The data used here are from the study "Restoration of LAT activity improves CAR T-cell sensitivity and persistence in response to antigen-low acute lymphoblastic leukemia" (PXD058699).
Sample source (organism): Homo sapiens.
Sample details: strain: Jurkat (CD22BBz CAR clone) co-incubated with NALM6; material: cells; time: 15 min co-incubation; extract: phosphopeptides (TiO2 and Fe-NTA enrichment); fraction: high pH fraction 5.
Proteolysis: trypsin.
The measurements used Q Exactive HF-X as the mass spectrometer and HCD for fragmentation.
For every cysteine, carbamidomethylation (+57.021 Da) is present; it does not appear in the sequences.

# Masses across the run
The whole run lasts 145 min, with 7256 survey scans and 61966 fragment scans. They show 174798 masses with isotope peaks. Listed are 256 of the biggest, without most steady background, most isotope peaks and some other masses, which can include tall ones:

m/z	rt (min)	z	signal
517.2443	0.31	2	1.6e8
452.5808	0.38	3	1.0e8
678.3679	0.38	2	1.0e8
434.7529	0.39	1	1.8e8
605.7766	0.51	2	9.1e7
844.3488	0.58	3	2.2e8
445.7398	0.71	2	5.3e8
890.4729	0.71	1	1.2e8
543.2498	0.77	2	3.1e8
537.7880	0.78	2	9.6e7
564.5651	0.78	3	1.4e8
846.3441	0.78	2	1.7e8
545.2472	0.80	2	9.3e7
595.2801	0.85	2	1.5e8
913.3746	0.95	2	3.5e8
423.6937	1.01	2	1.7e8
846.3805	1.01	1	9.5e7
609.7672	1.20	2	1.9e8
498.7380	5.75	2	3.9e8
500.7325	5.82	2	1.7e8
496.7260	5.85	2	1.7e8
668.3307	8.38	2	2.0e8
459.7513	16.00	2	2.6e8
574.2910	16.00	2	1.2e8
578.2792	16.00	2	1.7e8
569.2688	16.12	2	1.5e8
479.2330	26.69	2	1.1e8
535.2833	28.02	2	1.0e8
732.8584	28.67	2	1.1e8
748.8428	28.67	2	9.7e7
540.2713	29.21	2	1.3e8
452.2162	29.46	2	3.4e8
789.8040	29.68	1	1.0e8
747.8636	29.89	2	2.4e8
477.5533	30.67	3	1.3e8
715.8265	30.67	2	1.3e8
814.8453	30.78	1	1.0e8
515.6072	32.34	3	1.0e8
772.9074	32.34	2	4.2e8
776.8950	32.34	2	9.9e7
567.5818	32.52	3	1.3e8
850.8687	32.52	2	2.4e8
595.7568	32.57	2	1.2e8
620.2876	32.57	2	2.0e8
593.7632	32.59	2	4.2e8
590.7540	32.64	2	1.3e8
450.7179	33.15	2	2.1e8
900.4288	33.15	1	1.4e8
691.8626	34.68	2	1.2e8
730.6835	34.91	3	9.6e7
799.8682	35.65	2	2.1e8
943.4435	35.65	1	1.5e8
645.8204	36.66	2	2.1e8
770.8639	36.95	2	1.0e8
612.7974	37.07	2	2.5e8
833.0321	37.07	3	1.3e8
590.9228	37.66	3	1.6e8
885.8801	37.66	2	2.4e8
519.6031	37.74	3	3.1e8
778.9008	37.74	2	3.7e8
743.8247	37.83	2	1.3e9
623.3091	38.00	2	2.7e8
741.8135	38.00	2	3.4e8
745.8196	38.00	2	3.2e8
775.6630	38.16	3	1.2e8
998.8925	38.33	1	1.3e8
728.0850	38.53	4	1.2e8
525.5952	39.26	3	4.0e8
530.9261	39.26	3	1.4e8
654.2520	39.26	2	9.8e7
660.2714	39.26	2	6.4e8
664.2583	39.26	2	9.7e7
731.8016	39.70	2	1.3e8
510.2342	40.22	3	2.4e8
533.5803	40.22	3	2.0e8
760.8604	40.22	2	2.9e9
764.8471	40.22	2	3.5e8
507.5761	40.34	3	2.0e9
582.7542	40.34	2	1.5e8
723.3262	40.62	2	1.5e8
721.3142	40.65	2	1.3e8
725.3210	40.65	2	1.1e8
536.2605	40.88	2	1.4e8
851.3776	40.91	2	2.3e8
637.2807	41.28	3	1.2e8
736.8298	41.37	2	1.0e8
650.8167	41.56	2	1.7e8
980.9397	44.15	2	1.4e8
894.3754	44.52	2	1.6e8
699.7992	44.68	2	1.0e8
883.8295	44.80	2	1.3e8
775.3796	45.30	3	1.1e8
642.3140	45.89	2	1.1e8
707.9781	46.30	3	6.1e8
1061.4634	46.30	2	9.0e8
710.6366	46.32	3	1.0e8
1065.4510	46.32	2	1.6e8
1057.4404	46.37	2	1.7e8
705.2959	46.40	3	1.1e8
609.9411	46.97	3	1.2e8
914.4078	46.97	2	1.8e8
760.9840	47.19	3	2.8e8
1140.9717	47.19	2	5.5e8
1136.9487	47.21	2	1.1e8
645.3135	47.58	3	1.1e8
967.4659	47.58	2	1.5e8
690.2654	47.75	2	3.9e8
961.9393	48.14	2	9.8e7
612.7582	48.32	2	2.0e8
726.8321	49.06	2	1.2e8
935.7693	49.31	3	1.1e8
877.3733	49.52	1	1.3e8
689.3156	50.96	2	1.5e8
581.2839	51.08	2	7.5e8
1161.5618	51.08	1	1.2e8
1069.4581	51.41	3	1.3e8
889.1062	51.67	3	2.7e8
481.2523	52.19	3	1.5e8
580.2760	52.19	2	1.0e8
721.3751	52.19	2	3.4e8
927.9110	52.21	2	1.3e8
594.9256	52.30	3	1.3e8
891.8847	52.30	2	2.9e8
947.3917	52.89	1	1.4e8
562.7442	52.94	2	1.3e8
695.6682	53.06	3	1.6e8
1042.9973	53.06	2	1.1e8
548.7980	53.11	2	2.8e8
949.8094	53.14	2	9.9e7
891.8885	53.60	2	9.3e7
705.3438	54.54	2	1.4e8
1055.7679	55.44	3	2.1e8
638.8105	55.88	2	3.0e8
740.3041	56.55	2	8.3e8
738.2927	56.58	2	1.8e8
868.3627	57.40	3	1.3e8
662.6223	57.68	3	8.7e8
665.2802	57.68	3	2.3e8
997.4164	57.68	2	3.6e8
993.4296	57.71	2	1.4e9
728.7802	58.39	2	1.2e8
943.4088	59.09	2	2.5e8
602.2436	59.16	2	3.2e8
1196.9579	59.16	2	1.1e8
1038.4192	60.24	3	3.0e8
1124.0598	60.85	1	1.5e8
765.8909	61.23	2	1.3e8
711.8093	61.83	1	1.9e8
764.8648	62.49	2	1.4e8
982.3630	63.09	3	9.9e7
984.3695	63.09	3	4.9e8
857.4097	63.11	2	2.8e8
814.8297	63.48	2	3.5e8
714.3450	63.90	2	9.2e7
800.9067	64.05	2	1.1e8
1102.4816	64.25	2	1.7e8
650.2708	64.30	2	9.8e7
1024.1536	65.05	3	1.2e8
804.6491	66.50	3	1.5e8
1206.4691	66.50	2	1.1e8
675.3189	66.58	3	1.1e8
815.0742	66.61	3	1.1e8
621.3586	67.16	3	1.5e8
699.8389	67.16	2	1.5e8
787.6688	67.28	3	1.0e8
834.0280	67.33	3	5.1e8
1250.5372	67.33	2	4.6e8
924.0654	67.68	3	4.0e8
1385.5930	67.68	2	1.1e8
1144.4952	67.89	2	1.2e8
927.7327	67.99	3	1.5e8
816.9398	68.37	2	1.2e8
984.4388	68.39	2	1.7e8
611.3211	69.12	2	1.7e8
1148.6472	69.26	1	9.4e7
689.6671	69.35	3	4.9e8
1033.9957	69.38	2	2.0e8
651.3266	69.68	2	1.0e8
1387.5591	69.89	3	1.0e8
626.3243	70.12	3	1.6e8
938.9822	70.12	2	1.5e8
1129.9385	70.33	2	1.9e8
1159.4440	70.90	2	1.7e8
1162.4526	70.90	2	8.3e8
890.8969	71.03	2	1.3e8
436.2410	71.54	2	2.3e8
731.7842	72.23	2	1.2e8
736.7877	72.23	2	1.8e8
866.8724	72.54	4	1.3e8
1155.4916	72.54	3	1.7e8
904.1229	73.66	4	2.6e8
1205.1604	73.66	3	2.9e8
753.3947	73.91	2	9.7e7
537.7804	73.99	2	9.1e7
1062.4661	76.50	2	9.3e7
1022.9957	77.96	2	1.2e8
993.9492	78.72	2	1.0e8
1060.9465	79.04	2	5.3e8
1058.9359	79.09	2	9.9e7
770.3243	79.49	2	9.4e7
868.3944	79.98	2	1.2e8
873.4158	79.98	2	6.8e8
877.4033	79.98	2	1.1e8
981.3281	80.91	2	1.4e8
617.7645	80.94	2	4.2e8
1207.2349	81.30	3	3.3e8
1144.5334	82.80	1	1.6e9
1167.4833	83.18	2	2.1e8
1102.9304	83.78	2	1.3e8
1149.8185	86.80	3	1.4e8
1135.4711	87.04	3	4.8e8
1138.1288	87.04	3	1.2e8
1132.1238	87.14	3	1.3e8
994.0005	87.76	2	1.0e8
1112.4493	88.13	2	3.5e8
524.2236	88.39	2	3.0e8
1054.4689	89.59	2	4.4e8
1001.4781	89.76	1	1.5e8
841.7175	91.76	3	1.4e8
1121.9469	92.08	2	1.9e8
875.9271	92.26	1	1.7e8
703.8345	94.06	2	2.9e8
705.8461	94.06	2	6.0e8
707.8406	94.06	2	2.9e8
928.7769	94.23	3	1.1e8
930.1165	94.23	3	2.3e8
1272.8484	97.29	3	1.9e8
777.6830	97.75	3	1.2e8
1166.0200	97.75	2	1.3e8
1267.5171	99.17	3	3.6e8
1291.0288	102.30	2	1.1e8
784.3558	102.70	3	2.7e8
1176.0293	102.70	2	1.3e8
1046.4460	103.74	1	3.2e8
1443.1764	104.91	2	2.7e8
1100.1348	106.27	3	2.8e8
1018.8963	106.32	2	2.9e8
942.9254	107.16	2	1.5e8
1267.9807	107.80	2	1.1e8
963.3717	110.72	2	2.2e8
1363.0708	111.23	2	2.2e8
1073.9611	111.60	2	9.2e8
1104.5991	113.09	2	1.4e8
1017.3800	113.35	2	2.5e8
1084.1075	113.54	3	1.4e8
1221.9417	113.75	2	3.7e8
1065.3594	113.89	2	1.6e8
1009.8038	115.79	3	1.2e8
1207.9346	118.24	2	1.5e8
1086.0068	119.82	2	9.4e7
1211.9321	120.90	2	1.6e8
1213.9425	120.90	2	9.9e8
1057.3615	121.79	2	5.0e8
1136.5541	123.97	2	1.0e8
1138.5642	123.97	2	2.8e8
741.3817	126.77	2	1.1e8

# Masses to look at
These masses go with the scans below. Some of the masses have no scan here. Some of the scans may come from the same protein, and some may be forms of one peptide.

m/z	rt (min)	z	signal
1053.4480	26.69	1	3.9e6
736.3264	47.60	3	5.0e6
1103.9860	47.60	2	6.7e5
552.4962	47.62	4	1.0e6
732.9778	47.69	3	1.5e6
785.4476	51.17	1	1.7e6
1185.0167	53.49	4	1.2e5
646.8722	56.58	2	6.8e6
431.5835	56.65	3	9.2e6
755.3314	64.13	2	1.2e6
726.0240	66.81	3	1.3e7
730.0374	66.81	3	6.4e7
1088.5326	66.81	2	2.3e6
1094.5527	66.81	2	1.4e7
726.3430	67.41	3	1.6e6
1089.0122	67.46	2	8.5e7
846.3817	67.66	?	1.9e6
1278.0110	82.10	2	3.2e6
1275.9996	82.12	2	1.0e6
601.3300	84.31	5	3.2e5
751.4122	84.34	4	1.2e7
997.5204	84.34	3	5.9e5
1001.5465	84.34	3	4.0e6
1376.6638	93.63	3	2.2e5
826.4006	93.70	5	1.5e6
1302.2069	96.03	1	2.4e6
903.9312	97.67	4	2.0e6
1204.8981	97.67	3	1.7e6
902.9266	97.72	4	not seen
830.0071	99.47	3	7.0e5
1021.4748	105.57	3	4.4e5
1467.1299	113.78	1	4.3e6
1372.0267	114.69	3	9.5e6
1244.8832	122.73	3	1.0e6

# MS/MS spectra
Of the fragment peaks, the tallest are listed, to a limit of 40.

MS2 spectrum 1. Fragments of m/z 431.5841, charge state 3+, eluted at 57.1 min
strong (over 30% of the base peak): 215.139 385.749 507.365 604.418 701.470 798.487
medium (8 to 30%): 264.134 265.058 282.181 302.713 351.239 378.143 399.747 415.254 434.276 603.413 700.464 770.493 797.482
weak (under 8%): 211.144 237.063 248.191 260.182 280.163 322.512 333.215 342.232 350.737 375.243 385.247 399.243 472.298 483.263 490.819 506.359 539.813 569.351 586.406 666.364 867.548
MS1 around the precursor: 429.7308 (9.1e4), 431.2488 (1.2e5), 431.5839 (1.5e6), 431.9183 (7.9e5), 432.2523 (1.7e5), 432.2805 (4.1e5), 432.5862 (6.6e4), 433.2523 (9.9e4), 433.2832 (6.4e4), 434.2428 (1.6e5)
Ion assignments: 248.191 [y2]; 507.365 [y4]; 604.418 [y5]; 302.713 [y5^2]; 701.470 [y6]; 351.239 [y6^2]; 483.263 [y8^2]; 322.512 [y8^3]; 215.139 [b2]; 770.493 [y7-98]; 385.749 [y7-98^2]; 867.548 [y8-98]; 434.276 [y8-98^2]; 490.819 [y9-98^2]; 211.144 [internal IP]; 237.063 [internal PS(ph)-28]; 260.182 [internal PR(+6)]; 265.058 [internal PS(ph)]; 378.143 [internal IPS(ph)]
Top hit: TLIPS(ph)PPPR(+6)PK(+4) 99%

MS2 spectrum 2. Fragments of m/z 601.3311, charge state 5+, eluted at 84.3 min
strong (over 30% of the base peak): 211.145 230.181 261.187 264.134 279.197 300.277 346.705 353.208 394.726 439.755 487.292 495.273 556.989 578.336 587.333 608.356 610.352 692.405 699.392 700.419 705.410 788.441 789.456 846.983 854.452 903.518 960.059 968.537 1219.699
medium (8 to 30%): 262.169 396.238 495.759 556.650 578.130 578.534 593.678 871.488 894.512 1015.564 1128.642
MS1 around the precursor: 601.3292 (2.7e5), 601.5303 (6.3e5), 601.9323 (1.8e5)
Ion assignments: 279.197 [y2]; 495.273 [y4]; 608.356 [y5]; 705.410 [y6]; 353.208 [y6^2]; 230.181 [b2]; 692.405 [b6]; 346.705 [b6^2]; 396.238 [b7^2]; 439.755 [b8^2]; 1219.699 [b11]; 610.352 [b11^2]; 846.983 [b15^2]; 903.518 [b16^2]; 960.059 [b17^2]; 261.187 [y2-18]; 262.169 [y2-17]; 788.441 [y7-98]; 394.726 [y7-98^2]; 487.292 [b9-18^2]; 894.512 [b16-18^2]; 211.145 [internal PL]; 587.333 [internal PK(+4)DEI]; 700.419 [internal PK(+4)DEIL]
Top hit: K(+4)PLPDHVSIVEPK(+4)DEILPTT(ph)PISEQK(+4) 95%

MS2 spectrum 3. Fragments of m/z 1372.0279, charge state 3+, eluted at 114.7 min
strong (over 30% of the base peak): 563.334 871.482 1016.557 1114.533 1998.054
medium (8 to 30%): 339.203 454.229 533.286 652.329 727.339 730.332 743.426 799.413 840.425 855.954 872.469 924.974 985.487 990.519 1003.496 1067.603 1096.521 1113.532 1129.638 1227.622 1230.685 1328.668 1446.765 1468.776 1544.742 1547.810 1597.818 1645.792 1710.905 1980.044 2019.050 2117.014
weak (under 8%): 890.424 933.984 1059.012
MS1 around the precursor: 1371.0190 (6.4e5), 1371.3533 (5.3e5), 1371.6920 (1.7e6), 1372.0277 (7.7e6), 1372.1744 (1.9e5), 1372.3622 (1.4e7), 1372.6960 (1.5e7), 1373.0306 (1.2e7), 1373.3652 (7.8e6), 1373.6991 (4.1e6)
Ion assignments: 563.334 [y5]; 730.332 [y6]; 1114.533 [y10]; 1227.622 [y11]; 1328.668 [y12]; 1544.742 [y14]; 1645.792 [y15]; 2117.014 [y20]; 1059.012 [y20^2]; 533.286 [b5]; 743.426 [b7]; 871.482 [b8]; 1067.603 [b10]; 1468.776 [b13]; 1597.818 [b14]; 799.413 [b14^2]; 1710.905 [b15]; 855.954 [b15^2]; 1998.054 [b18]; 1016.557 [y10-98]; 1096.521 [y10-18]; 1129.638 [y11-98]; 1230.685 [y12-98]; 1446.765 [y14-98]; 1547.810 [y15-98]; 2019.050 [y20-98]; 933.984 [b17-18^2]; 1980.044 [b18-18]; 990.519 [b18-18^2]; 339.203 [internal PIQ]; 652.329 [internal PSEPIQ]; 727.339 [internal PVNTWE]
Top hit: SK(+4)PSEPIQPVNTWEISSLPSSTVTSETLPSSLS(ph)PSVEK(+4) 90%

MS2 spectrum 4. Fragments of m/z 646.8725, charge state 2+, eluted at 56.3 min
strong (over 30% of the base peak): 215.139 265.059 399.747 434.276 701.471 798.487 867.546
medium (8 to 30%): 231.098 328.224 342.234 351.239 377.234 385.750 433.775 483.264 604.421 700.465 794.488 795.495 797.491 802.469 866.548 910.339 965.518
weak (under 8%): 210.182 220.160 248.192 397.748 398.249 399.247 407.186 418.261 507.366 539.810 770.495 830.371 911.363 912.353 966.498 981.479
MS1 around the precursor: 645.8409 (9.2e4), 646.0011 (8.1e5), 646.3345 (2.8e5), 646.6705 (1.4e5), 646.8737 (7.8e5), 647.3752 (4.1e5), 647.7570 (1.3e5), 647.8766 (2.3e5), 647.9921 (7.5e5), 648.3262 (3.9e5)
The same neutral mass as scan 1, in a different charge state. Recurring here: that scan's b2, y2, y4, y5, y6, y6^2 and y8^2.
Ion assignments: 248.192 [y2]; 507.366 [y4]; 604.421 [y5]; 701.471 [y6]; 351.239 [y6^2]; 965.518 [y8]; 483.264 [y8^2]; 539.810 [y9^2]; 215.139 [b2]; 328.224 [b3]; 770.495 [y7-98]; 385.750 [y7-98^2]; 867.546 [y8-98]; 434.276 [y8-98^2]; 265.059 [internal PS(ph)]
Top hit: TLIPS(ph)PPPR(+6)PK(+4) 99%

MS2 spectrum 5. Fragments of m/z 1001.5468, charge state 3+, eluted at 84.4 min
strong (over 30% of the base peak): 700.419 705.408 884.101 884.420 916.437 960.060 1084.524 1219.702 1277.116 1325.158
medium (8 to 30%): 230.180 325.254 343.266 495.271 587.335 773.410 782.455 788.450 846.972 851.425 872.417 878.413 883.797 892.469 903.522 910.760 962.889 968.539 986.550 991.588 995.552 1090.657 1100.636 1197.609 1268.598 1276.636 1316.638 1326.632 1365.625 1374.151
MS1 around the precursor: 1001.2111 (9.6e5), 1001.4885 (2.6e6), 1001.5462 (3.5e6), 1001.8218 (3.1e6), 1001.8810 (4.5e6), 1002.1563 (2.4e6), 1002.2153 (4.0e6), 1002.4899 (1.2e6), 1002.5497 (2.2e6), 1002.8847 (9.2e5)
Same neutral mass as scan 2, in a different charge state and at about the same time. Shared peaks include scan 2's b2, b11, b15^2, b16^2, b17^2, y4 and y6.
Ion assignments: 495.271 [y4]; 705.408 [y6]; 1084.524 [y9]; 1197.609 [y10]; 892.469 [y15^2]; 230.180 [b2]; 343.266 [b3]; 991.588 [b9]; 1090.657 [b10]; 1219.702 [b11]; 782.455 [b14^2]; 846.972 [b15^2]; 903.522 [b16^2]; 960.060 [b17^2]; 788.450 [y7-98]; 986.550 [y9-98]; 325.254 [b3-18]; 1100.636 [b20-98^2]; 995.552 [precursor-18^3]; 587.335 [internal PK(+4)DEI]; 700.419 [internal PK(+4)DEIL]
Top hit: K(+4)PLPDHVSIVEPK(+4)DEILPTT(ph)PISEQK(+4) 85%; else other 15%

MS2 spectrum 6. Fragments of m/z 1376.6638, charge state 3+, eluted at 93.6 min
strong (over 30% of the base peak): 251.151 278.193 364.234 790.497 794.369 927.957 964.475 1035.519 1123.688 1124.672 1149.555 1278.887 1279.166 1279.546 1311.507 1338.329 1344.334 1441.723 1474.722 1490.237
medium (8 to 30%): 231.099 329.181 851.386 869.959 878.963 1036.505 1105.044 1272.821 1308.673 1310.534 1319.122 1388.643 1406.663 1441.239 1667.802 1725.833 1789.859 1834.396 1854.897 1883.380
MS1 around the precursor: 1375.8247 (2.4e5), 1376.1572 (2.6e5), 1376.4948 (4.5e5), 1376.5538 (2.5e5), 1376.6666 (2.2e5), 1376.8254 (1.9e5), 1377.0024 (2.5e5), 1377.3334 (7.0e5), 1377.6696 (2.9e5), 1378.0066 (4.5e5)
Ion assignments: 278.193 [y2]; 790.497 [y7]; 1123.688 [y10]; 1854.897 [y16]; 927.957 [y16^2]; 1105.044 [y20^2]; 1490.237 [y27^2]; 1667.802 [y31^2]; 251.151 [b2]; 364.234 [b3]; 794.369 [b7]; 851.386 [b8]; 964.475 [b9]; 1035.519 [b10]; 1149.555 [b11]; 1474.722 [b14]; 878.963 [y16-98^2]; 1319.122 [y24-17^2]; 1441.239 [y27-98^2]; 231.099 [internal ET]
Top hit: LHIAEDDGIANPLDQETSPASVPNHESS(ph)PHVSQALLPR(+6) 70%; else LHIAEDDGIANPLDQETSPASVPNHES(ph)SPHVSQALLPR(+6) 15%
Localization is not certain.

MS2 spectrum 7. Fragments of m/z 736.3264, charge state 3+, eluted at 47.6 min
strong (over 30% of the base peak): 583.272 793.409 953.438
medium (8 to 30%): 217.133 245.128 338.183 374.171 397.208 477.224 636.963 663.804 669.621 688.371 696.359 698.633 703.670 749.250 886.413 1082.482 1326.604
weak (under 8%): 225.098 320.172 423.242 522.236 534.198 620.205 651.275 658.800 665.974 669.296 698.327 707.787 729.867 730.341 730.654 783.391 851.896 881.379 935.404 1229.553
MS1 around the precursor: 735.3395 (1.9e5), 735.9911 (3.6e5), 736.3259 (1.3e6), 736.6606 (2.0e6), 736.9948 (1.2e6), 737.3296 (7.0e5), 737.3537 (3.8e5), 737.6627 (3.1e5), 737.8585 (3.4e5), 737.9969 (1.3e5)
Ion assignments: 423.242 [y3]; 583.272 [y4]; 696.359 [y5]; 793.409 [y6]; 397.208 [y6^2]; 953.438 [y7]; 477.224 [y7^2]; 1082.482 [y8]; 1229.553 [y9]; 1326.604 [y10]; 663.804 [y10^2]; 729.867 [y11^2]; 851.896 [y13^2]; 935.404 [y14^2]; 669.621 [y15^3]; 698.633 [y16^3]; 338.183 [b3]; 620.205 [b5]; 749.250 [b6]; 881.379 [b7]; 707.787 [b11^2]; 886.413 [y14-98^2]; 320.172 [b3-18]; 522.236 [b5-98]; 651.275 [b6-98]; 783.391 [b7-98]; 658.800 [b11-98^2]; 703.670 [precursor-98^3]; 730.654 [precursor-17^3]; 217.133 [internal PF-28]; 225.098 [internal SH]; 245.128 [internal PF]; 374.171 [internal PFE]; 534.198 [internal PFEC]
Top hit: LSHS(ph)DEK(+4)PFECPICNQR(+6) 98%

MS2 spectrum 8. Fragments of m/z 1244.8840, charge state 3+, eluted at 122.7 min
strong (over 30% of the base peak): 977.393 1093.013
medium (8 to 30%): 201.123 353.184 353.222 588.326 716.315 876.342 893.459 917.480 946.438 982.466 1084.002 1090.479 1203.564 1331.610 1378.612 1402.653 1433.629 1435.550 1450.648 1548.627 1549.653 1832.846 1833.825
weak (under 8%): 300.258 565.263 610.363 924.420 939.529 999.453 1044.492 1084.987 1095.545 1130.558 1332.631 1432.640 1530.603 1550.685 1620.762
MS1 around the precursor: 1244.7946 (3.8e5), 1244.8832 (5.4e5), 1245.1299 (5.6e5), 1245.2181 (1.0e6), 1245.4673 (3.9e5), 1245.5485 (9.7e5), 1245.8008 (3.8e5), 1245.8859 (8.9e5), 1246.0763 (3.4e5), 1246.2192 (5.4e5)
Ion assignments: 716.315 [y5]; 876.342 [y6]; 977.393 [y7]; 1090.479 [y8]; 1203.564 [y9]; 1331.610 [y10]; 1402.653 [y11]; 1620.762 [y13]; 1832.846 [y15]; 1044.492 [y18^2]; 1093.013 [y19^2]; 1435.550 [b13]; 1548.627 [b14]; 1084.002 [y19-18^2]; 1450.648 [b14-98]; 1530.603 [b14-18]; 353.184 [internal PPGT]; 565.263 [internal PPGTPD]
Top hit: LGT(ph)PEANGQEENDLPPGTPDAFAQLLTCPYCDR(+6) 90%

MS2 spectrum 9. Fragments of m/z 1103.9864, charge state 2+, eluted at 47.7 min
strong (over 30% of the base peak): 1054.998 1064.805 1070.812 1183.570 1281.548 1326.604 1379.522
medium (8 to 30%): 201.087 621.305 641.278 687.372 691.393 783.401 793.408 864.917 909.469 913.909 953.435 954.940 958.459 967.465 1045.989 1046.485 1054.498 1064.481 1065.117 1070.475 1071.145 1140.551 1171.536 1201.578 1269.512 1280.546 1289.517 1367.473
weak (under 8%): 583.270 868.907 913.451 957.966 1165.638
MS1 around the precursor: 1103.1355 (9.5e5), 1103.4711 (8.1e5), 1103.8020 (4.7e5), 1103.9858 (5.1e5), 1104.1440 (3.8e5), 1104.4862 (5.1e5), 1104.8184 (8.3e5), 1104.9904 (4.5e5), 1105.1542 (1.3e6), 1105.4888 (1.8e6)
Same neutral mass as scan 7, at another charge and at about the same time. Recurring here: scan 7's y4, y6, y7 and y10.
Ion assignments: 583.270 [y4]; 793.408 [y6]; 953.435 [y7]; 1326.604 [y10]; 1064.481 [y8-18]; 954.940 [y15-98^2]; 783.401 [b7-98]; 1054.998 [precursor-98^2]
Top hit: LSHS(ph)DEK(+4)PFECPICNQR(+6) 80%; else LS(ph)HSDEK(+4)PFECPICNQR(+6) 10%
Localization is not certain.

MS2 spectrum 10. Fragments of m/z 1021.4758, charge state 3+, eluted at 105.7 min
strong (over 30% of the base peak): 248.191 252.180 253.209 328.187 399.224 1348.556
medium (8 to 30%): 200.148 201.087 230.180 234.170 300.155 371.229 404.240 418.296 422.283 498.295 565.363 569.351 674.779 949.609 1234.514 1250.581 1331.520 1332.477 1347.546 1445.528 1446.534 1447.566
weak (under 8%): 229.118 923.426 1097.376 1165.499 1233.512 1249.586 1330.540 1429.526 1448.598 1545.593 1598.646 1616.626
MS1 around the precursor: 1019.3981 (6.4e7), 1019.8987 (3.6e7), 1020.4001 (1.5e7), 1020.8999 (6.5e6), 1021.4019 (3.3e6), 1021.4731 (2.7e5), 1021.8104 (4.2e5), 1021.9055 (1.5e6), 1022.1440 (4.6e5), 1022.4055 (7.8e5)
Ion assignments: 949.609 [y8]; 1347.546 [b13-18]; 1348.556 [b13-17]; 674.779 [b13-17^2]
Top hit: ASSIS(ph)LDHNSVSSSSENSDEPLNLTFIK(+4) 10%; else ASS(ph)ISLDHNSVSSSSENSDEPLNLTFIK(+4) 10%; else AS(ph)SISLDHNSVSSSSENSDEPLNLTFIK(+4) 5%; else ASSISLDHNS(ph)VSSSSENSDEPLNLTFIK(+4) 5%; else other 70%
Localization is not certain.

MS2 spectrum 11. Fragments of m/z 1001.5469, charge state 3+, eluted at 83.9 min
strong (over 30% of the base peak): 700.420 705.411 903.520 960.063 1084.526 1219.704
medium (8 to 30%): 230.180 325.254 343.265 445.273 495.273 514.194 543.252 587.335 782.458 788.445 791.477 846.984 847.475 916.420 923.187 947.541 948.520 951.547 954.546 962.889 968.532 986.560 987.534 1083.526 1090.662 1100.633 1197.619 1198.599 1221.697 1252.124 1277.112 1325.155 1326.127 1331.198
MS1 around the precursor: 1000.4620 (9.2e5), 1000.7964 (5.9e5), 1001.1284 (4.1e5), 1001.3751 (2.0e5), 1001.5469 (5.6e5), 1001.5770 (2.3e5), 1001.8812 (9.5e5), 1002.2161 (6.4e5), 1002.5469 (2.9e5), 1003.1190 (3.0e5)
The same neutral mass as scan 2, in a different charge state and at about the same time. The peaks in common include scan 2's b2, b11, b15^2, b16^2, b17^2, y4 and y6.
Ion assignments: 495.273 [y4]; 705.411 [y6]; 1084.526 [y9]; 1197.619 [y10]; 230.180 [b2]; 343.265 [b3]; 791.477 [b7]; 1090.662 [b10]; 1219.704 [b11]; 782.458 [b14^2]; 846.984 [b15^2]; 903.520 [b16^2]; 960.063 [b17^2]; 788.445 [y7-98]; 986.560 [y9-98]; 325.254 [b3-18]; 951.547 [b17-17^2]; 1100.633 [b20-98^2]; 587.335 [internal PK(+4)DEI]; 700.420 [internal PK(+4)DEIL]
Top hit: K(+4)PLPDHVSIVEPK(+4)DEILPTT(ph)PISEQK(+4) 85%; else other 15%

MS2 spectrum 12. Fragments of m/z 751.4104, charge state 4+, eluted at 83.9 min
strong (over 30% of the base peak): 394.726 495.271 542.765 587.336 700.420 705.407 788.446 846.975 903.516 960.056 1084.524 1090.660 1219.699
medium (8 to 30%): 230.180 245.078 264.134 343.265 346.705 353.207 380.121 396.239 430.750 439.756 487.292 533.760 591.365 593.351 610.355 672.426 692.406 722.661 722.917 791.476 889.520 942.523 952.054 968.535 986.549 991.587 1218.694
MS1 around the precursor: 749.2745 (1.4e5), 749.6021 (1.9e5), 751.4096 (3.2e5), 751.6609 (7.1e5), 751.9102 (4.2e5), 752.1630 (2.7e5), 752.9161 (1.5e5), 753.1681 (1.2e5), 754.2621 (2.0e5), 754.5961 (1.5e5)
The same neutral mass as scan 5, in a different charge state. Shared peaks include that scan's b10, b11, b15^2, b16^2, b17^2, y4, y6 and y9.
Ion assignments: 495.271 [y4]; 705.407 [y6]; 353.207 [y6^2]; 1084.524 [y9]; 542.765 [y9^2]; 230.180 [b2]; 343.265 [b3]; 692.406 [b6]; 346.705 [b6^2]; 791.476 [b7]; 396.239 [b7^2]; 439.756 [b8^2]; 991.587 [b9]; 1090.660 [b10]; 1219.699 [b11]; 610.355 [b11^2]; 846.975 [b15^2]; 903.516 [b16^2]; 960.056 [b17^2]; 788.446 [y7-98]; 394.726 [y7-98^2]; 986.549 [y9-98]; 533.760 [y9-18^2]; 430.750 [b8-18^2]; 487.292 [b9-18^2]; 245.078 [internal DE]; 380.121 [internal PTT(ph)]; 587.336 [internal PK(+4)DEI]; 700.420 [internal PK(+4)DEIL]
Top hit: K(+4)PLPDHVSIVEPK(+4)DEILPTT(ph)PISEQK(+4) 98%

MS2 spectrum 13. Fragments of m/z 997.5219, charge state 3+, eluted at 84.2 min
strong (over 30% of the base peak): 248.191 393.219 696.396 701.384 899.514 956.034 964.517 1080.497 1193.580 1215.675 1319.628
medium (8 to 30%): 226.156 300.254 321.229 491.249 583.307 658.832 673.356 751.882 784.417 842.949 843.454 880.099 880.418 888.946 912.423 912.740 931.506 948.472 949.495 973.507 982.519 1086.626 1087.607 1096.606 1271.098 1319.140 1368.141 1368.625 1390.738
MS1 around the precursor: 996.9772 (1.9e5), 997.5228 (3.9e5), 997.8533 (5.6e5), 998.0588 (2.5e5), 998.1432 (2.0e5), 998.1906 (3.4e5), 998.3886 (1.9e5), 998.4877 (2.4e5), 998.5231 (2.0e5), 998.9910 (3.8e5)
Ion assignments: 491.249 [y4]; 701.384 [y6]; 1080.497 [y9]; 1193.580 [y10]; 226.156 [b2]; 1086.626 [b10]; 1215.675 [b11]; 842.949 [b15^2]; 956.034 [b17^2]; 784.417 [y7-98]; 982.519 [y9-98]; 321.229 [b3-18]; 1096.606 [b20-98^2]; 583.307 [internal PKDEI]; 696.396 [internal PKDEIL]; 843.454 [b15^2 isotope]
Top hit: KPLPDHVSIVEPKDEILPTT(ph)PISEQK 85%; else other 15%

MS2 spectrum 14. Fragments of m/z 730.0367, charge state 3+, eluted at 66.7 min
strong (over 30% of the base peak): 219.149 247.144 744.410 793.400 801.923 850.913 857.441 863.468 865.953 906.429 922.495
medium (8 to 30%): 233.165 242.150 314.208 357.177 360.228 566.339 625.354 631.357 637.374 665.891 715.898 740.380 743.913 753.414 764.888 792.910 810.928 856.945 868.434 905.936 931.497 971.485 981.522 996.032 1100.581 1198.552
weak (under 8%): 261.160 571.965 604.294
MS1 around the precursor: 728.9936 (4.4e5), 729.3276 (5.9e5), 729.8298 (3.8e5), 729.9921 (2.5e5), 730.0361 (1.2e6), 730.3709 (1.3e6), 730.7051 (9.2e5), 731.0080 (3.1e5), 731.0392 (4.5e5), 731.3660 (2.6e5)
Ion assignments: 566.339 [y5]; 637.374 [y6]; 863.468 [y8]; 1198.552 [y11]; 764.888 [y14^2]; 793.400 [y15^2]; 850.913 [y16^2]; 971.485 [y18^2]; 247.144 [b2]; 360.228 [b3]; 1100.581 [y11-98]; 715.898 [y14-98^2]; 744.410 [y15-98^2]; 801.923 [y16-98^2]; 865.953 [y17-98^2]; 905.936 [y17-18^2]; 906.429 [y17-17^2]; 922.495 [y18-98^2]; 996.032 [y19-98^2]; 219.149 [a2]; 233.165 [internal FL-28]; 242.150 [internal LQ]; 261.160 [internal FL]; 357.177 [internal LQD]
Top hit: VFLQDGPAR(+6)PAS(ph)PEAGNTLR(+6) 99%

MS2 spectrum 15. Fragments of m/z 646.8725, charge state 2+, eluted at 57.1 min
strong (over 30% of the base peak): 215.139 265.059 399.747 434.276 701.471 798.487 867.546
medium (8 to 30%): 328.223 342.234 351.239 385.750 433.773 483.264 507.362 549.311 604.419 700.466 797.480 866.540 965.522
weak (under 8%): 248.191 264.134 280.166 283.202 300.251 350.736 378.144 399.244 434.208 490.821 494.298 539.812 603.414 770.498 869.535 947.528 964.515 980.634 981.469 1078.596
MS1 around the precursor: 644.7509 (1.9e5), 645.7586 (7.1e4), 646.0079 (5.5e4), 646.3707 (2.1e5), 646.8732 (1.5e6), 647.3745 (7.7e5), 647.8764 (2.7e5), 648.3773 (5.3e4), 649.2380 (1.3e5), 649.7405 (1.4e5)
The same precursor as scan 4. The peaks in common include that scan's y2, y4, y5, y6, y6^2, y8, y8^2 and y9^2.
Ion assignments: 248.191 [y2]; 507.362 [y4]; 604.419 [y5]; 701.471 [y6]; 351.239 [y6^2]; 965.522 [y8]; 483.264 [y8^2]; 1078.596 [y9]; 539.812 [y9^2]; 215.139 [b2]; 328.223 [b3]; 770.498 [y7-98]; 385.750 [y7-98^2]; 867.546 [y8-98]; 434.276 [y8-98^2]; 980.634 [y9-98]; 490.821 [y9-98^2]; 494.298 [b5-98]; 265.059 [internal PS(ph)]; 378.144 [internal IPS(ph)]
Top hit: TLIPS(ph)PPPR(+6)PK(+4) 99%

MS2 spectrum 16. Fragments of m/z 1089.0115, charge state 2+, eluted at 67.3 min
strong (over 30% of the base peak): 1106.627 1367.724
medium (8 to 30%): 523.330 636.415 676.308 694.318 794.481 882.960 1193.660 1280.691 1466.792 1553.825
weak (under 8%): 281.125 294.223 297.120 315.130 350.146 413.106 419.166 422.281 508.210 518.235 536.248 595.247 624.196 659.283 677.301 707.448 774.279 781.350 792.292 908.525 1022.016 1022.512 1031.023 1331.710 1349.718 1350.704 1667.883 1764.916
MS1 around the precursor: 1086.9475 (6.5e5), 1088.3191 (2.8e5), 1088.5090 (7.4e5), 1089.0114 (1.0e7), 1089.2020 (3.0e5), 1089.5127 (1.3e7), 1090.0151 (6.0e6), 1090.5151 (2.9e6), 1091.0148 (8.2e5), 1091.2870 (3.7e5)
Ion assignments: 294.223 [y2]; 422.281 [y3]; 523.330 [y4]; 636.415 [y5]; 707.448 [y6]; 794.481 [y7]; 908.525 [y8]; 1106.627 [y10]; 1193.660 [y11]; 1280.691 [y12]; 1367.724 [y13]; 1466.792 [y14]; 1553.825 [y15]; 1764.916 [y17]; 882.960 [y17^2]; 413.106 [b4]; 624.196 [b6]; 1349.718 [y13-18]; 1350.704 [y13-17]; 315.130 [b4-98]; 792.292 [b8-18]
Top hit: TGSS(ph)PNSVSSSPTNSAITQLR(+6) 70%; else TGS(ph)SPNSVSSSPTNSAITQLR(+6) 20%; else T(ph)GSSPNSVSSSPTNSAITQLR(+6) 5%
Localization is not certain.

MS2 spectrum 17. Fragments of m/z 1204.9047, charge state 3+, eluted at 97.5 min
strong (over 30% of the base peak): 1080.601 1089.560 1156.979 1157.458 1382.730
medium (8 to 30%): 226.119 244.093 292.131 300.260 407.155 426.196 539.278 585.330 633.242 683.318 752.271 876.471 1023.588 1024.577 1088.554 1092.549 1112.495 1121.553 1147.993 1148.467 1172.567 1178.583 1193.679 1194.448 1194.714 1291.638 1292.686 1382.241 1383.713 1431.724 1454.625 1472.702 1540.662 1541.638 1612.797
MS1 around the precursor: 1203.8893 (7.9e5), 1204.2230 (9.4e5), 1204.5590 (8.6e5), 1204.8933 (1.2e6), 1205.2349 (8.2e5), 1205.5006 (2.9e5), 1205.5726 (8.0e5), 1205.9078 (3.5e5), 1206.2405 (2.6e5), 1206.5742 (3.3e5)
Ion assignments: 683.318 [y5]; 1121.553 [y9]; 1178.583 [y10]; 1291.638 [y11]; 292.131 [b2]; 407.155 [b3]; 752.271 [b6]; 1540.662 [b13]; 585.330 [y5-98]; 1023.588 [y9-98]; 1080.601 [y10-98]; 1193.679 [y11-98]; 1382.241 [y25-98^2]
Top hit: YQDEDTPPQEHISPQITNEVIGPELVHVS(ph)EK(+4) 90%

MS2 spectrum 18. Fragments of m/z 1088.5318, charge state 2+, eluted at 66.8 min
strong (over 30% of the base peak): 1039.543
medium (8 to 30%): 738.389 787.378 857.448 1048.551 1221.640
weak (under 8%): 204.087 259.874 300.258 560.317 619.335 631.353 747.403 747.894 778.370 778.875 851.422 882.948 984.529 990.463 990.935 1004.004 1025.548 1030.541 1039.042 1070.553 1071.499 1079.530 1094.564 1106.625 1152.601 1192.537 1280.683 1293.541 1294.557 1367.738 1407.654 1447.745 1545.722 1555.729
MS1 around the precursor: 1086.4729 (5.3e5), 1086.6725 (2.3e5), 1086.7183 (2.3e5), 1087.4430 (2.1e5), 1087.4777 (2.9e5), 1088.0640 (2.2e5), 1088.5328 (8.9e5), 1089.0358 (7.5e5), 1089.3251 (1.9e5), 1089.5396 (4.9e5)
Ion assignments: 560.317 [y5]; 631.353 [y6]; 857.448 [y8]; 1192.537 [y11]; 787.378 [y15^2]; 984.529 [b9]; 1545.722 [b14]; 1094.564 [y11-98]; 1555.729 [y15-18]; 738.389 [y15-98^2]; 778.370 [y15-18^2]; 1221.640 [b12-98]; 1447.745 [b14-98]; 1039.543 [precursor-98^2]; 1079.530 [precursor-18^2]; 778.875 [y15-18^2 isotope]
Top hit: VFLQDGPARPAS(ph)PEAGNTLR 90%

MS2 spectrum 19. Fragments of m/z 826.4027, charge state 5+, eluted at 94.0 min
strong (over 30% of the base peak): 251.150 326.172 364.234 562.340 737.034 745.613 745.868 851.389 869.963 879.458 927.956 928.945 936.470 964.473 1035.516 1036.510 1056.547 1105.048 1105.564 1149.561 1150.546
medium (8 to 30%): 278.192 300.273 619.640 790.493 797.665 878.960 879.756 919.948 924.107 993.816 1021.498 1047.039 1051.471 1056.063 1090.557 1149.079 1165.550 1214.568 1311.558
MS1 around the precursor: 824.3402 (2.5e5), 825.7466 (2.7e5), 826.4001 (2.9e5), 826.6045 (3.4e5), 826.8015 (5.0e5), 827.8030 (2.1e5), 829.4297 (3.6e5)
Ion assignments: 278.192 [y2]; 790.493 [y7]; 562.340 [y10^2]; 927.956 [y16^2]; 1105.048 [y20^2]; 737.034 [y20^3]; 993.816 [y27^3]; 1150.546 [y32^3]; 251.150 [b2]; 364.234 [b3]; 851.389 [b8]; 964.473 [b9]; 1035.516 [b10]; 1149.561 [b11]; 878.960 [y16-98^2]; 1056.063 [y20-98^2]; 326.172 [internal PLD]; 879.458 [y16-98^2 isotope]
Top hit: LHIAEDDGIANPLDQETSPASVPNHESS(ph)PHVSQALLPR(+6) 70%; else LHIAEDDGIANPLDQETSPASVPNHES(ph)SPHVSQALLPR(+6) 15%
Localization is not certain.

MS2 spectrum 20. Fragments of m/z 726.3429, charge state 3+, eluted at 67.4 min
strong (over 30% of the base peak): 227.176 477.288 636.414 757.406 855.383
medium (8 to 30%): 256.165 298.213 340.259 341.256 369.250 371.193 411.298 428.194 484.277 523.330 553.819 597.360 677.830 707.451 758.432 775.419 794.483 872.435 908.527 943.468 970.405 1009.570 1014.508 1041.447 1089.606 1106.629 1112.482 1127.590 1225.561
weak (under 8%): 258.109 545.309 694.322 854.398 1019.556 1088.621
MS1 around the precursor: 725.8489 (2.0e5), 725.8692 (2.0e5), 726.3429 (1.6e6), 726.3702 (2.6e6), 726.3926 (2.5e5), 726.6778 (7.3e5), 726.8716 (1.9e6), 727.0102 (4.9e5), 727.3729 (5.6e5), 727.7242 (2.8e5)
Ion assignments: 523.330 [y4]; 636.414 [y5]; 707.451 [y6]; 794.483 [y7]; 908.527 [y8]; 1009.570 [y9]; 1106.629 [y10]; 553.819 [y10^2]; 1088.621 [y10-18]; 1089.606 [y10-17]; 545.309 [y10-17^2]
Top hit: TGSS(ph)PNSVSSSPTNSAITQLR(+6) 35%; else TGSSPNS(ph)VSSSPTNSAITQLR(+6) 15%; else TGSSPNSVSSS(ph)PTNSAITQLR(+6) 10%; else TGSSPNSVS(ph)SSPTNSAITQLR(+6) 10%; else other 30%
Localization is not certain.

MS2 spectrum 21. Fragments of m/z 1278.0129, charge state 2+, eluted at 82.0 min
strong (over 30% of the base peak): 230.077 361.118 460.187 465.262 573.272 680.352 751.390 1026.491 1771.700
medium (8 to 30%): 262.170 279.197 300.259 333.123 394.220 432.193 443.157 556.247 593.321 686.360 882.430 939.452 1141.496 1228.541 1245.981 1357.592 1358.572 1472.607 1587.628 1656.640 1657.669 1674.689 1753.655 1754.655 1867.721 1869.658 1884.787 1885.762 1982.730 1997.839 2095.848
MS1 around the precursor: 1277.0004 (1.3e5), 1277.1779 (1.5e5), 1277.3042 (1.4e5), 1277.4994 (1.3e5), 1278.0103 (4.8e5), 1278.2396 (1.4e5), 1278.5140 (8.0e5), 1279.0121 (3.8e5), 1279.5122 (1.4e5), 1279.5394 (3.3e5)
Ion assignments: 279.197 [y2]; 394.220 [y3]; 465.262 [y4]; 593.321 [y5]; 680.352 [y6]; 751.390 [y7]; 882.430 [y8]; 939.452 [y9]; 1026.491 [y10]; 1141.496 [y11]; 1228.541 [y12]; 1357.592 [y13]; 1472.607 [y14]; 1587.628 [y15]; 1754.655 [y16]; 1869.658 [y17]; 1982.730 [y18]; 2095.848 [y19]; 230.077 [b2]; 361.118 [b3]; 460.187 [b4]; 573.272 [b5]; 686.360 [b6]; 262.170 [y2-17]; 1656.640 [y16-98]; 1771.700 [y17-98]; 1884.787 [y18-98]; 1997.839 [y19-98]; 443.157 [b4-17]; 556.247 [b5-17]; 333.123 [a3]; 432.193 [a4]
Top hit: DNMVLIDS(ph)DDESDSGMASQADQK(+4) 99%

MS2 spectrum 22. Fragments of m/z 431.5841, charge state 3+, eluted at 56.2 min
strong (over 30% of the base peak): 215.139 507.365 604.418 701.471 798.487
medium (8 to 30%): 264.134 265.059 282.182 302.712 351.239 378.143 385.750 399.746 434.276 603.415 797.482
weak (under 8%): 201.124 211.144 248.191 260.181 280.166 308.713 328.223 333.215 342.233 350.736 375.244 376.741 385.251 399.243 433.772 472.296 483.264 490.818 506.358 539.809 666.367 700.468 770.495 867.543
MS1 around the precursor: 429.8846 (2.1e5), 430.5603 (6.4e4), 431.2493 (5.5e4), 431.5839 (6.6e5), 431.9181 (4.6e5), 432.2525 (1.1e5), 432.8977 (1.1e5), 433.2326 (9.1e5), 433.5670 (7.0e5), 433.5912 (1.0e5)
Same precursor as scan 1. Shared peaks include scan 1's b2, y2, y4, y5, y5^2, y6, y6^2 and y8^2.
Ion assignments: 248.191 [y2]; 507.365 [y4]; 604.418 [y5]; 302.712 [y5^2]; 701.471 [y6]; 351.239 [y6^2]; 483.264 [y8^2]; 539.809 [y9^2]; 215.139 [b2]; 328.223 [b3]; 770.495 [y7-98]; 385.750 [y7-98^2]; 867.543 [y8-98]; 434.276 [y8-98^2]; 490.818 [y9-98^2]; 211.144 [internal IP]; 260.181 [internal PR(+6)]; 265.059 [internal PS(ph)]; 378.143 [internal IPS(ph)]
Top hit: TLIPS(ph)PPPR(+6)PK(+4) 99%

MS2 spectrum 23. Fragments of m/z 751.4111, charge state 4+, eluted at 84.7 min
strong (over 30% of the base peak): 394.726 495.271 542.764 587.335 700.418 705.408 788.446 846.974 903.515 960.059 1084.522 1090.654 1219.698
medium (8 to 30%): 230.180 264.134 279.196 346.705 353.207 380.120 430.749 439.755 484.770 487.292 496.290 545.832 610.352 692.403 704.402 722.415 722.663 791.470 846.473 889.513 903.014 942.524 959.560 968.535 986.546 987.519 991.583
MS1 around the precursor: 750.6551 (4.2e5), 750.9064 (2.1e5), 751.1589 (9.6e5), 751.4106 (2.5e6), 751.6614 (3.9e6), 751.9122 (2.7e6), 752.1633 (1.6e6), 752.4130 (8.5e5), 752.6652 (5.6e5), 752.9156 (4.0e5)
The same precursor as scan 12. Recurring here: that scan's b15^2, b16^2, b17^2, y4, y6, y6^2, y9 and y9^2.
Ion assignments: 279.196 [y2]; 495.271 [y4]; 705.408 [y6]; 353.207 [y6^2]; 1084.522 [y9]; 542.764 [y9^2]; 230.180 [b2]; 692.403 [b6]; 346.705 [b6^2]; 791.470 [b7]; 439.755 [b8^2]; 991.583 [b9]; 1090.654 [b10]; 545.832 [b10^2]; 1219.698 [b11]; 610.352 [b11^2]; 846.974 [b15^2]; 903.515 [b16^2]; 960.059 [b17^2]; 788.446 [y7-98]; 394.726 [y7-98^2]; 986.546 [y9-98]; 430.749 [b8-18^2]; 487.292 [b9-18^2]; 380.120 [internal PTT(ph)]; 587.335 [internal PK(+4)DEI]; 700.418 [internal PK(+4)DEIL]
Top hit: K(+4)PLPDHVSIVEPK(+4)DEILPTT(ph)PISEQK(+4) 99%

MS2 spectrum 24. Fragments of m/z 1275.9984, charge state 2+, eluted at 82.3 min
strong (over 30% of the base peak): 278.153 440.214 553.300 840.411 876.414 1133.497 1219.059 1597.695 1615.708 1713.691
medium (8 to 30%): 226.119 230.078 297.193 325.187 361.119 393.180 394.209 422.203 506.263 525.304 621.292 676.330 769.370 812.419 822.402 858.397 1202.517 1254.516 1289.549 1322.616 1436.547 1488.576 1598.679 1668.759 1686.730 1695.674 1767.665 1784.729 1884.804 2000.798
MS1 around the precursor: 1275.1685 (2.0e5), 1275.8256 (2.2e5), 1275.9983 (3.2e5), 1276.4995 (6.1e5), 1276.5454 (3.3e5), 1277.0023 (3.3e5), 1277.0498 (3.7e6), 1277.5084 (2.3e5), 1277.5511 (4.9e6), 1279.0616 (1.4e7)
Ion assignments: 676.330 [y6]; 230.078 [b2]; 361.119 [b3]; 1767.665 [y17-98]
Top hit: DNMVLIDSDDESDS(ph)GMASQADQK 30%; else DNMVLIDSDDES(ph)DSGMASQADQK 15%; else DNMVLIDSDDESDSGMAS(ph)QADQK 15%; else other 40%
Localization is not certain.

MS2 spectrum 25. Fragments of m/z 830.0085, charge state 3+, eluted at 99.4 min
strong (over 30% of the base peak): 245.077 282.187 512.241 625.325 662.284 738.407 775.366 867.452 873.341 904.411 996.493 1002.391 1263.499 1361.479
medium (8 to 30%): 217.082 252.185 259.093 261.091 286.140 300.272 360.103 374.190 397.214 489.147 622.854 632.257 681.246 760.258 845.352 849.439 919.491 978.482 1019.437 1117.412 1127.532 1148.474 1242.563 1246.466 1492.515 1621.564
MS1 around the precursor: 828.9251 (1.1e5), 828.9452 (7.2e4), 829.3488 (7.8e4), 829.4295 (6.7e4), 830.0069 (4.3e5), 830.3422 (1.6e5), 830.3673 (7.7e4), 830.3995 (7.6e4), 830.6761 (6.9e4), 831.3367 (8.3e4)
Ion assignments: nothing assigned
Top hit: not identified

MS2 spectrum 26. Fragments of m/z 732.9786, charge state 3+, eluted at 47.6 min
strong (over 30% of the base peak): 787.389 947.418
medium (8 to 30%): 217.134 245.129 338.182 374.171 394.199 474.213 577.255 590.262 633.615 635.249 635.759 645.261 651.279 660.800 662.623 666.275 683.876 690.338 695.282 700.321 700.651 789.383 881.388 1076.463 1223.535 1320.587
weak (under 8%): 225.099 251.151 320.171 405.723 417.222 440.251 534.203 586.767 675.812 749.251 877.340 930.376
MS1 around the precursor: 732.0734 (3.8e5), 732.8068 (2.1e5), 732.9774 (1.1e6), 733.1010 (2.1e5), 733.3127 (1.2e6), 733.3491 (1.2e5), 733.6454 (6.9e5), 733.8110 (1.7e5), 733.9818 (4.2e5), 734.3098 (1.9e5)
Compared with scan 7, this peptide measures about 10.04 Da lighter. Recurring here: scan 7's b3 and b6. Shifted by that mass, divided by the ion's charge: that scan's y14^2 to 930.376, y15^3 to 666.275, y16^3 to 695.282.
Ion assignments: 417.222 [y3]; 577.255 [y4]; 690.338 [y5]; 787.389 [y6]; 394.199 [y6^2]; 947.418 [y7]; 474.213 [y7^2]; 1076.463 [y8]; 1223.535 [y9]; 1320.587 [y10]; 660.800 [y10^2]; 930.376 [y14^2]; 666.275 [y15^3]; 695.282 [y16^3]; 338.182 [b3]; 749.251 [b6]; 877.340 [b7]; 881.388 [y14-98^2]; 320.171 [b3-18]; 651.279 [b6-98]; 700.321 [precursor-98^3]; 217.134 [internal PF-28]; 225.099 [internal SH]; 245.129 [internal PF]; 374.171 [internal PFE]; 534.203 [internal PFEC]; 700.651 [precursor-98^3 isotope]
Top hit: LSHS(ph)DEKPFECPICNQR 99%

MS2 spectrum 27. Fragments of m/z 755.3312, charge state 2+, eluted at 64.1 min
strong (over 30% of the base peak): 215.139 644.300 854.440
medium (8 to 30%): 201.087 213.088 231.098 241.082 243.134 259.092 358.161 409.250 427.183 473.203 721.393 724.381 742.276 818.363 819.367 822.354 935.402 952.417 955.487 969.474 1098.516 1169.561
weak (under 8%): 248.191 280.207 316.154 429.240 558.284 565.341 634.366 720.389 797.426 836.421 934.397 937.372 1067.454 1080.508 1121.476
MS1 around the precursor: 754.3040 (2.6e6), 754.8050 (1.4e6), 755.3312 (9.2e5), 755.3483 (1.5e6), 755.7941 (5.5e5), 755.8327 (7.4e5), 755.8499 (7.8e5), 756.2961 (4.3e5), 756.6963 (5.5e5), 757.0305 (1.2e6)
Ion assignments: 280.207 [y2]; 409.250 [y3]; 565.341 [y5]; 952.417 [y8]; 1067.454 [y9]; 243.134 [b2]; 634.366 [y6-98]; 358.161 [y6-17^2]; 797.426 [y7-98]; 854.440 [y8-98]; 935.402 [y8-17]; 969.474 [y9-98]; 1098.516 [y10-98]; 1169.561 [y11-98]; 215.139 [a2]; 201.087 [internal AE]
Top hit: ELAEDGYS(ph)GVEVR(+6) 99%

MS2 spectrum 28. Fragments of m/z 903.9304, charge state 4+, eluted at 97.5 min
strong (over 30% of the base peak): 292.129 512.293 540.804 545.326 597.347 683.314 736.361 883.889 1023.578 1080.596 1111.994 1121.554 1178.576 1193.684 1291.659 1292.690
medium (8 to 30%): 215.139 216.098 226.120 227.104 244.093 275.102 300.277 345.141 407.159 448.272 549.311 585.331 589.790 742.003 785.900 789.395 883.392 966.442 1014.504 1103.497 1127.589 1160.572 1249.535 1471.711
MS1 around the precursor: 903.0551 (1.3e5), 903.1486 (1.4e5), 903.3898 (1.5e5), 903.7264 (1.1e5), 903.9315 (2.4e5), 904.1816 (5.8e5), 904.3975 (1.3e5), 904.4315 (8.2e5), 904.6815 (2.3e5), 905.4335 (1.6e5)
Same neutral mass as scan 17, in a different charge state and at about the same time. Shared peaks include that scan's b2, b3, y5, y9, y10 and y11.
Ion assignments: 683.314 [y5]; 1121.554 [y9]; 1178.576 [y10]; 589.790 [y10^2]; 1291.659 [y11]; 292.129 [b2]; 407.159 [b3]; 883.392 [b15^2]; 1111.994 [b19^2]; 448.272 [y4-98]; 585.331 [y5-98]; 1023.578 [y9-98]; 512.293 [y9-98^2]; 1080.596 [y10-98]; 1160.572 [y10-18]; 540.804 [y10-98^2]; 1193.684 [y11-98]; 597.347 [y11-98^2]; 275.102 [b2-17]; 215.139 [internal IT]; 216.098 [internal TN]; 226.120 [internal PQ]; 227.104 [internal PE]; 244.093 [internal QD]; 345.141 [internal TNE]; 883.889 [b15^2 isotope]
Top hit: YQDEDTPPQEHISPQITNEVIGPELVHVS(ph)EK(+4) 90%

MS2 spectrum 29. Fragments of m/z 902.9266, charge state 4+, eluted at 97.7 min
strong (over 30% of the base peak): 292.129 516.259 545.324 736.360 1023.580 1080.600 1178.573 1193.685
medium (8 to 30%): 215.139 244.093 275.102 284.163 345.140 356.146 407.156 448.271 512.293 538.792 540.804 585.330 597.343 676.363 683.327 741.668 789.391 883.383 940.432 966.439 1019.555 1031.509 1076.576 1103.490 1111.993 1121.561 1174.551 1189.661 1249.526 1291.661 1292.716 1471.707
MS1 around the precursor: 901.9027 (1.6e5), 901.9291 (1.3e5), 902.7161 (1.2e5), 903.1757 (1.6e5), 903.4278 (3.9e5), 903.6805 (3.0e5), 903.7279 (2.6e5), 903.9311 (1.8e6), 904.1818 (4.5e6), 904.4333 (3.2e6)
Against scan 17, this peptide measures about 4.01 Da lighter. The peaks in common include that scan's b2 and b3. Shifted by that mass: that scan's y10 to 1174.551.
Ion assignments: 1174.551 [y10]; 292.129 [b2]; 407.156 [b3]; 883.383 [b15^2]; 1111.993 [b19^2]; 1019.555 [y9-98]; 1076.576 [y10-98]; 538.792 [y10-98^2]; 1189.661 [y11-98]; 275.102 [b2-17]; 1103.490 [b19-17^2]; 345.140 [internal TNE]
Top hit: YQDEDTPPQEHISPQITNEVIGPELVHVS(ph)EK 60%; else other 40%

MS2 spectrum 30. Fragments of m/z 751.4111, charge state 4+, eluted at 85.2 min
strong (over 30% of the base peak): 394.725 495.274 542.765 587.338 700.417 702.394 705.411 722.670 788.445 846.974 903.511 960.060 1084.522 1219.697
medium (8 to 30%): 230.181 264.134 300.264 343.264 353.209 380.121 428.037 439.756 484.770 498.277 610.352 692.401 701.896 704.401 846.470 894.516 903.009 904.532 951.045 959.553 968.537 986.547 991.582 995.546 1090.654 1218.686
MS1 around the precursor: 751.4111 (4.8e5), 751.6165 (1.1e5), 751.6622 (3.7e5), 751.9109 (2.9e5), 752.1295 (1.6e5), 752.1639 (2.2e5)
The same precursor as scan 23 and at about the same time. Shared peaks include that scan's b15^2, b16^2, b17^2, y4, y6, y6^2, y9 and y9^2.
Ion assignments: 495.274 [y4]; 705.411 [y6]; 353.209 [y6^2]; 1084.522 [y9]; 542.765 [y9^2]; 230.181 [b2]; 343.264 [b3]; 692.401 [b6]; 439.756 [b8^2]; 991.582 [b9]; 1090.654 [b10]; 1219.697 [b11]; 610.352 [b11^2]; 846.974 [b15^2]; 903.511 [b16^2]; 960.060 [b17^2]; 788.445 [y7-98]; 394.725 [y7-98^2]; 986.547 [y9-98]; 894.516 [b16-18^2]; 951.045 [b17-18^2]; 380.121 [internal PTT(ph)]; 587.338 [internal PK(+4)DEI]; 700.417 [internal PK(+4)DEIL]
Top hit: K(+4)PLPDHVSIVEPK(+4)DEILPTT(ph)PISEQK(+4) 98%

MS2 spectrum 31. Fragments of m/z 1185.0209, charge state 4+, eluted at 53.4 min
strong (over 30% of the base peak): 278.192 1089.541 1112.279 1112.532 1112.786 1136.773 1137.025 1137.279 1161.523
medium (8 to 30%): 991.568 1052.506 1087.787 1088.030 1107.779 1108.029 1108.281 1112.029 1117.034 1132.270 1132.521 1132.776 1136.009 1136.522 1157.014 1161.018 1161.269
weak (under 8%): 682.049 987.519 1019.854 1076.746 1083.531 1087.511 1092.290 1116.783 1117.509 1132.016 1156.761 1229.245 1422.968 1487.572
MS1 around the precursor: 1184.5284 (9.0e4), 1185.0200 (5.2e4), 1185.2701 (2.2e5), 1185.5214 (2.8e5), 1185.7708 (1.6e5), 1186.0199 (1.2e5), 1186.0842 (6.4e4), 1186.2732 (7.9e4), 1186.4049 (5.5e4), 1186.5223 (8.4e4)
Ion assignments: nothing assigned
Top hit: unidentified

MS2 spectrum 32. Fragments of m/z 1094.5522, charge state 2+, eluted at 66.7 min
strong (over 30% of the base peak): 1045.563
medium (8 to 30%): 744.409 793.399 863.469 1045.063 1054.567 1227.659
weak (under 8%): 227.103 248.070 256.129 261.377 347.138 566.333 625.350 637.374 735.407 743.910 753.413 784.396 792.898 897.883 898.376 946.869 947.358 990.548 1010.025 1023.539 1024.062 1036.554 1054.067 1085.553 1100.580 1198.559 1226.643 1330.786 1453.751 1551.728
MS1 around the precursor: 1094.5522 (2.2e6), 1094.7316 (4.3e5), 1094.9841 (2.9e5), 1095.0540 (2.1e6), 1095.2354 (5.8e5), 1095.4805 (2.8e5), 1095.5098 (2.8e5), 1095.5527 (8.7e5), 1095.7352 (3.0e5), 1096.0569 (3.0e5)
The same neutral mass as scan 14, at another charge and at about the same time. Shared peaks include scan 14's y5, y6, y8, y11 and y15^2.
Ion assignments: 566.333 [y5]; 637.374 [y6]; 863.469 [y8]; 1198.559 [y11]; 793.399 [y15^2]; 990.548 [b9]; 1551.728 [b14]; 1100.580 [y11-98]; 744.409 [y15-98^2]; 784.396 [y15-18^2]; 1227.659 [b12-98]; 1453.751 [b14-98]; 1045.563 [precursor-98^2]; 1085.553 [precursor-18^2]; 227.103 [internal PE]
Top hit: VFLQDGPAR(+6)PAS(ph)PEAGNTLR(+6) 90%

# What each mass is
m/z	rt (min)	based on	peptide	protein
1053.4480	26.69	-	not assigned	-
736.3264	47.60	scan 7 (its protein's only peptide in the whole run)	LSHS(ph)DEK(+4)PFECPICNQR(+6)	VEZF1 (rests on one peptide)
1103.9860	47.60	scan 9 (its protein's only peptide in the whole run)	LSHS(ph)DEK(+4)PFECPICNQR(+6) (site uncertain)	VEZF1 (rests on one peptide)
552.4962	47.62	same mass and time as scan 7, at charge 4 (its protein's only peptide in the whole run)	LSHS(ph)DEK(+4)PFECPICNQR(+6)	VEZF1 (rests on one peptide)
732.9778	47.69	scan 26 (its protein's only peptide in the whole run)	LSHS(ph)DEKPFECPICNQR	VEZF1 (rests on one peptide)
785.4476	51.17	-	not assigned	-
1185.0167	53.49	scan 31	not assigned	-
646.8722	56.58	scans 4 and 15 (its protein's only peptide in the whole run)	TLIPS(ph)PPPR(+6)PK(+4)	GGA3 (rests on one peptide)
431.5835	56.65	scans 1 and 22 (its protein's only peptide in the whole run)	TLIPS(ph)PPPR(+6)PK(+4)	GGA3 (rests on one peptide)
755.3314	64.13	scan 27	ELAEDGYS(ph)GVEVR(+6)	RPS3
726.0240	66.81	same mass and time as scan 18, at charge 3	VFLQDGPARPAS(ph)PEAGNTLR	ANAPC2
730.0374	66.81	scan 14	VFLQDGPAR(+6)PAS(ph)PEAGNTLR(+6)	ANAPC2
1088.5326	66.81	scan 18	VFLQDGPARPAS(ph)PEAGNTLR	ANAPC2
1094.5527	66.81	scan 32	VFLQDGPAR(+6)PAS(ph)PEAGNTLR(+6)	ANAPC2
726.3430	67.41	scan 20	TGSS(ph)PNSVSSSPTNSAITQLR(+6) (only a guess)	ZEB2, if the peptide is right
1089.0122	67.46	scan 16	TGSS(ph)PNSVSSSPTNSAITQLR(+6) (site uncertain)	ZEB2
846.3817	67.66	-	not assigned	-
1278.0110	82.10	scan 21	DNMVLIDS(ph)DDESDSGMASQADQK(+4)	ANAPC2
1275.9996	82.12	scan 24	DNMVLIDSDDESDS(ph)GMASQADQK (only a guess)	ANAPC2, if the peptide is right
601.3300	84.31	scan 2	K(+4)PLPDHVSIVEPK(+4)DEILPTT(ph)PISEQK(+4)	RPS3
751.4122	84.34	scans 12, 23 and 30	K(+4)PLPDHVSIVEPK(+4)DEILPTT(ph)PISEQK(+4)	RPS3
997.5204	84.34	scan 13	KPLPDHVSIVEPKDEILPTT(ph)PISEQK	RPS3
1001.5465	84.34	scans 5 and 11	K(+4)PLPDHVSIVEPK(+4)DEILPTT(ph)PISEQK(+4)	RPS3
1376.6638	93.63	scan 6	LHIAEDDGIANPLDQETSPASVPNHESS(ph)PHVSQALLPR(+6) (site uncertain)	ZEB2
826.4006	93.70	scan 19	LHIAEDDGIANPLDQETSPASVPNHESS(ph)PHVSQALLPR(+6) (site uncertain)	ZEB2
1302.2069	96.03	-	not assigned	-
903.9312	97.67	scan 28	YQDEDTPPQEHISPQITNEVIGPELVHVS(ph)EK(+4)	DLG1
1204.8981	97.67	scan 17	YQDEDTPPQEHISPQITNEVIGPELVHVS(ph)EK(+4)	DLG1
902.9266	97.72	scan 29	YQDEDTPPQEHISPQITNEVIGPELVHVS(ph)EK (uncertain)	DLG1, if the peptide is right
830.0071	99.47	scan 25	not assigned	-
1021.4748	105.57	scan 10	ASSIS(ph)LDHNSVSSSSENSDEPLNLTFIK(+4) (only a guess)	ZEB2, if the peptide is right
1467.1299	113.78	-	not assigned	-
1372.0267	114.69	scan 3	SK(+4)PSEPIQPVNTWEISSLPSSTVTSETLPSSLS(ph)PSVEK(+4)	DLG1
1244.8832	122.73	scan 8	LGT(ph)PEANGQEENDLPPGTPDAFAQLLTCPYCDR(+6)	ZEB2

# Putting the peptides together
- Scans 2, 5, 11, 12, 13, 23, 27 and 30: 2 peptides of Small ribosomal subunit protein uS3 (RPS3, P23396). These scans cover residues 28-40 and 202-227 of its 243 residues.
- Scans 3, 17 and 28: 2 peptides of Disks large homolog 1 (DLG1, Q12959). These scans cover residues 70-107 and 110-140 of its 904 residues. Scan 29 may belong here too.
- Scans 6, 8, 16 and 19: 3 peptides of Zinc finger E-box-binding homeobox 2 (ZEB2, O60315). These scans cover residues 44-81, 186-218 and 350-370 of its 1214 residues. Scans 10 and 20 may belong here too.
- Scans 14, 18, 21 and 32: 2 peptides of Anaphase-promoting complex subunit 2 (ANAPC2, Q9UJX6). These scans cover residues 303-322 and 725-747 of its 822 residues. Scan 24 may belong here too.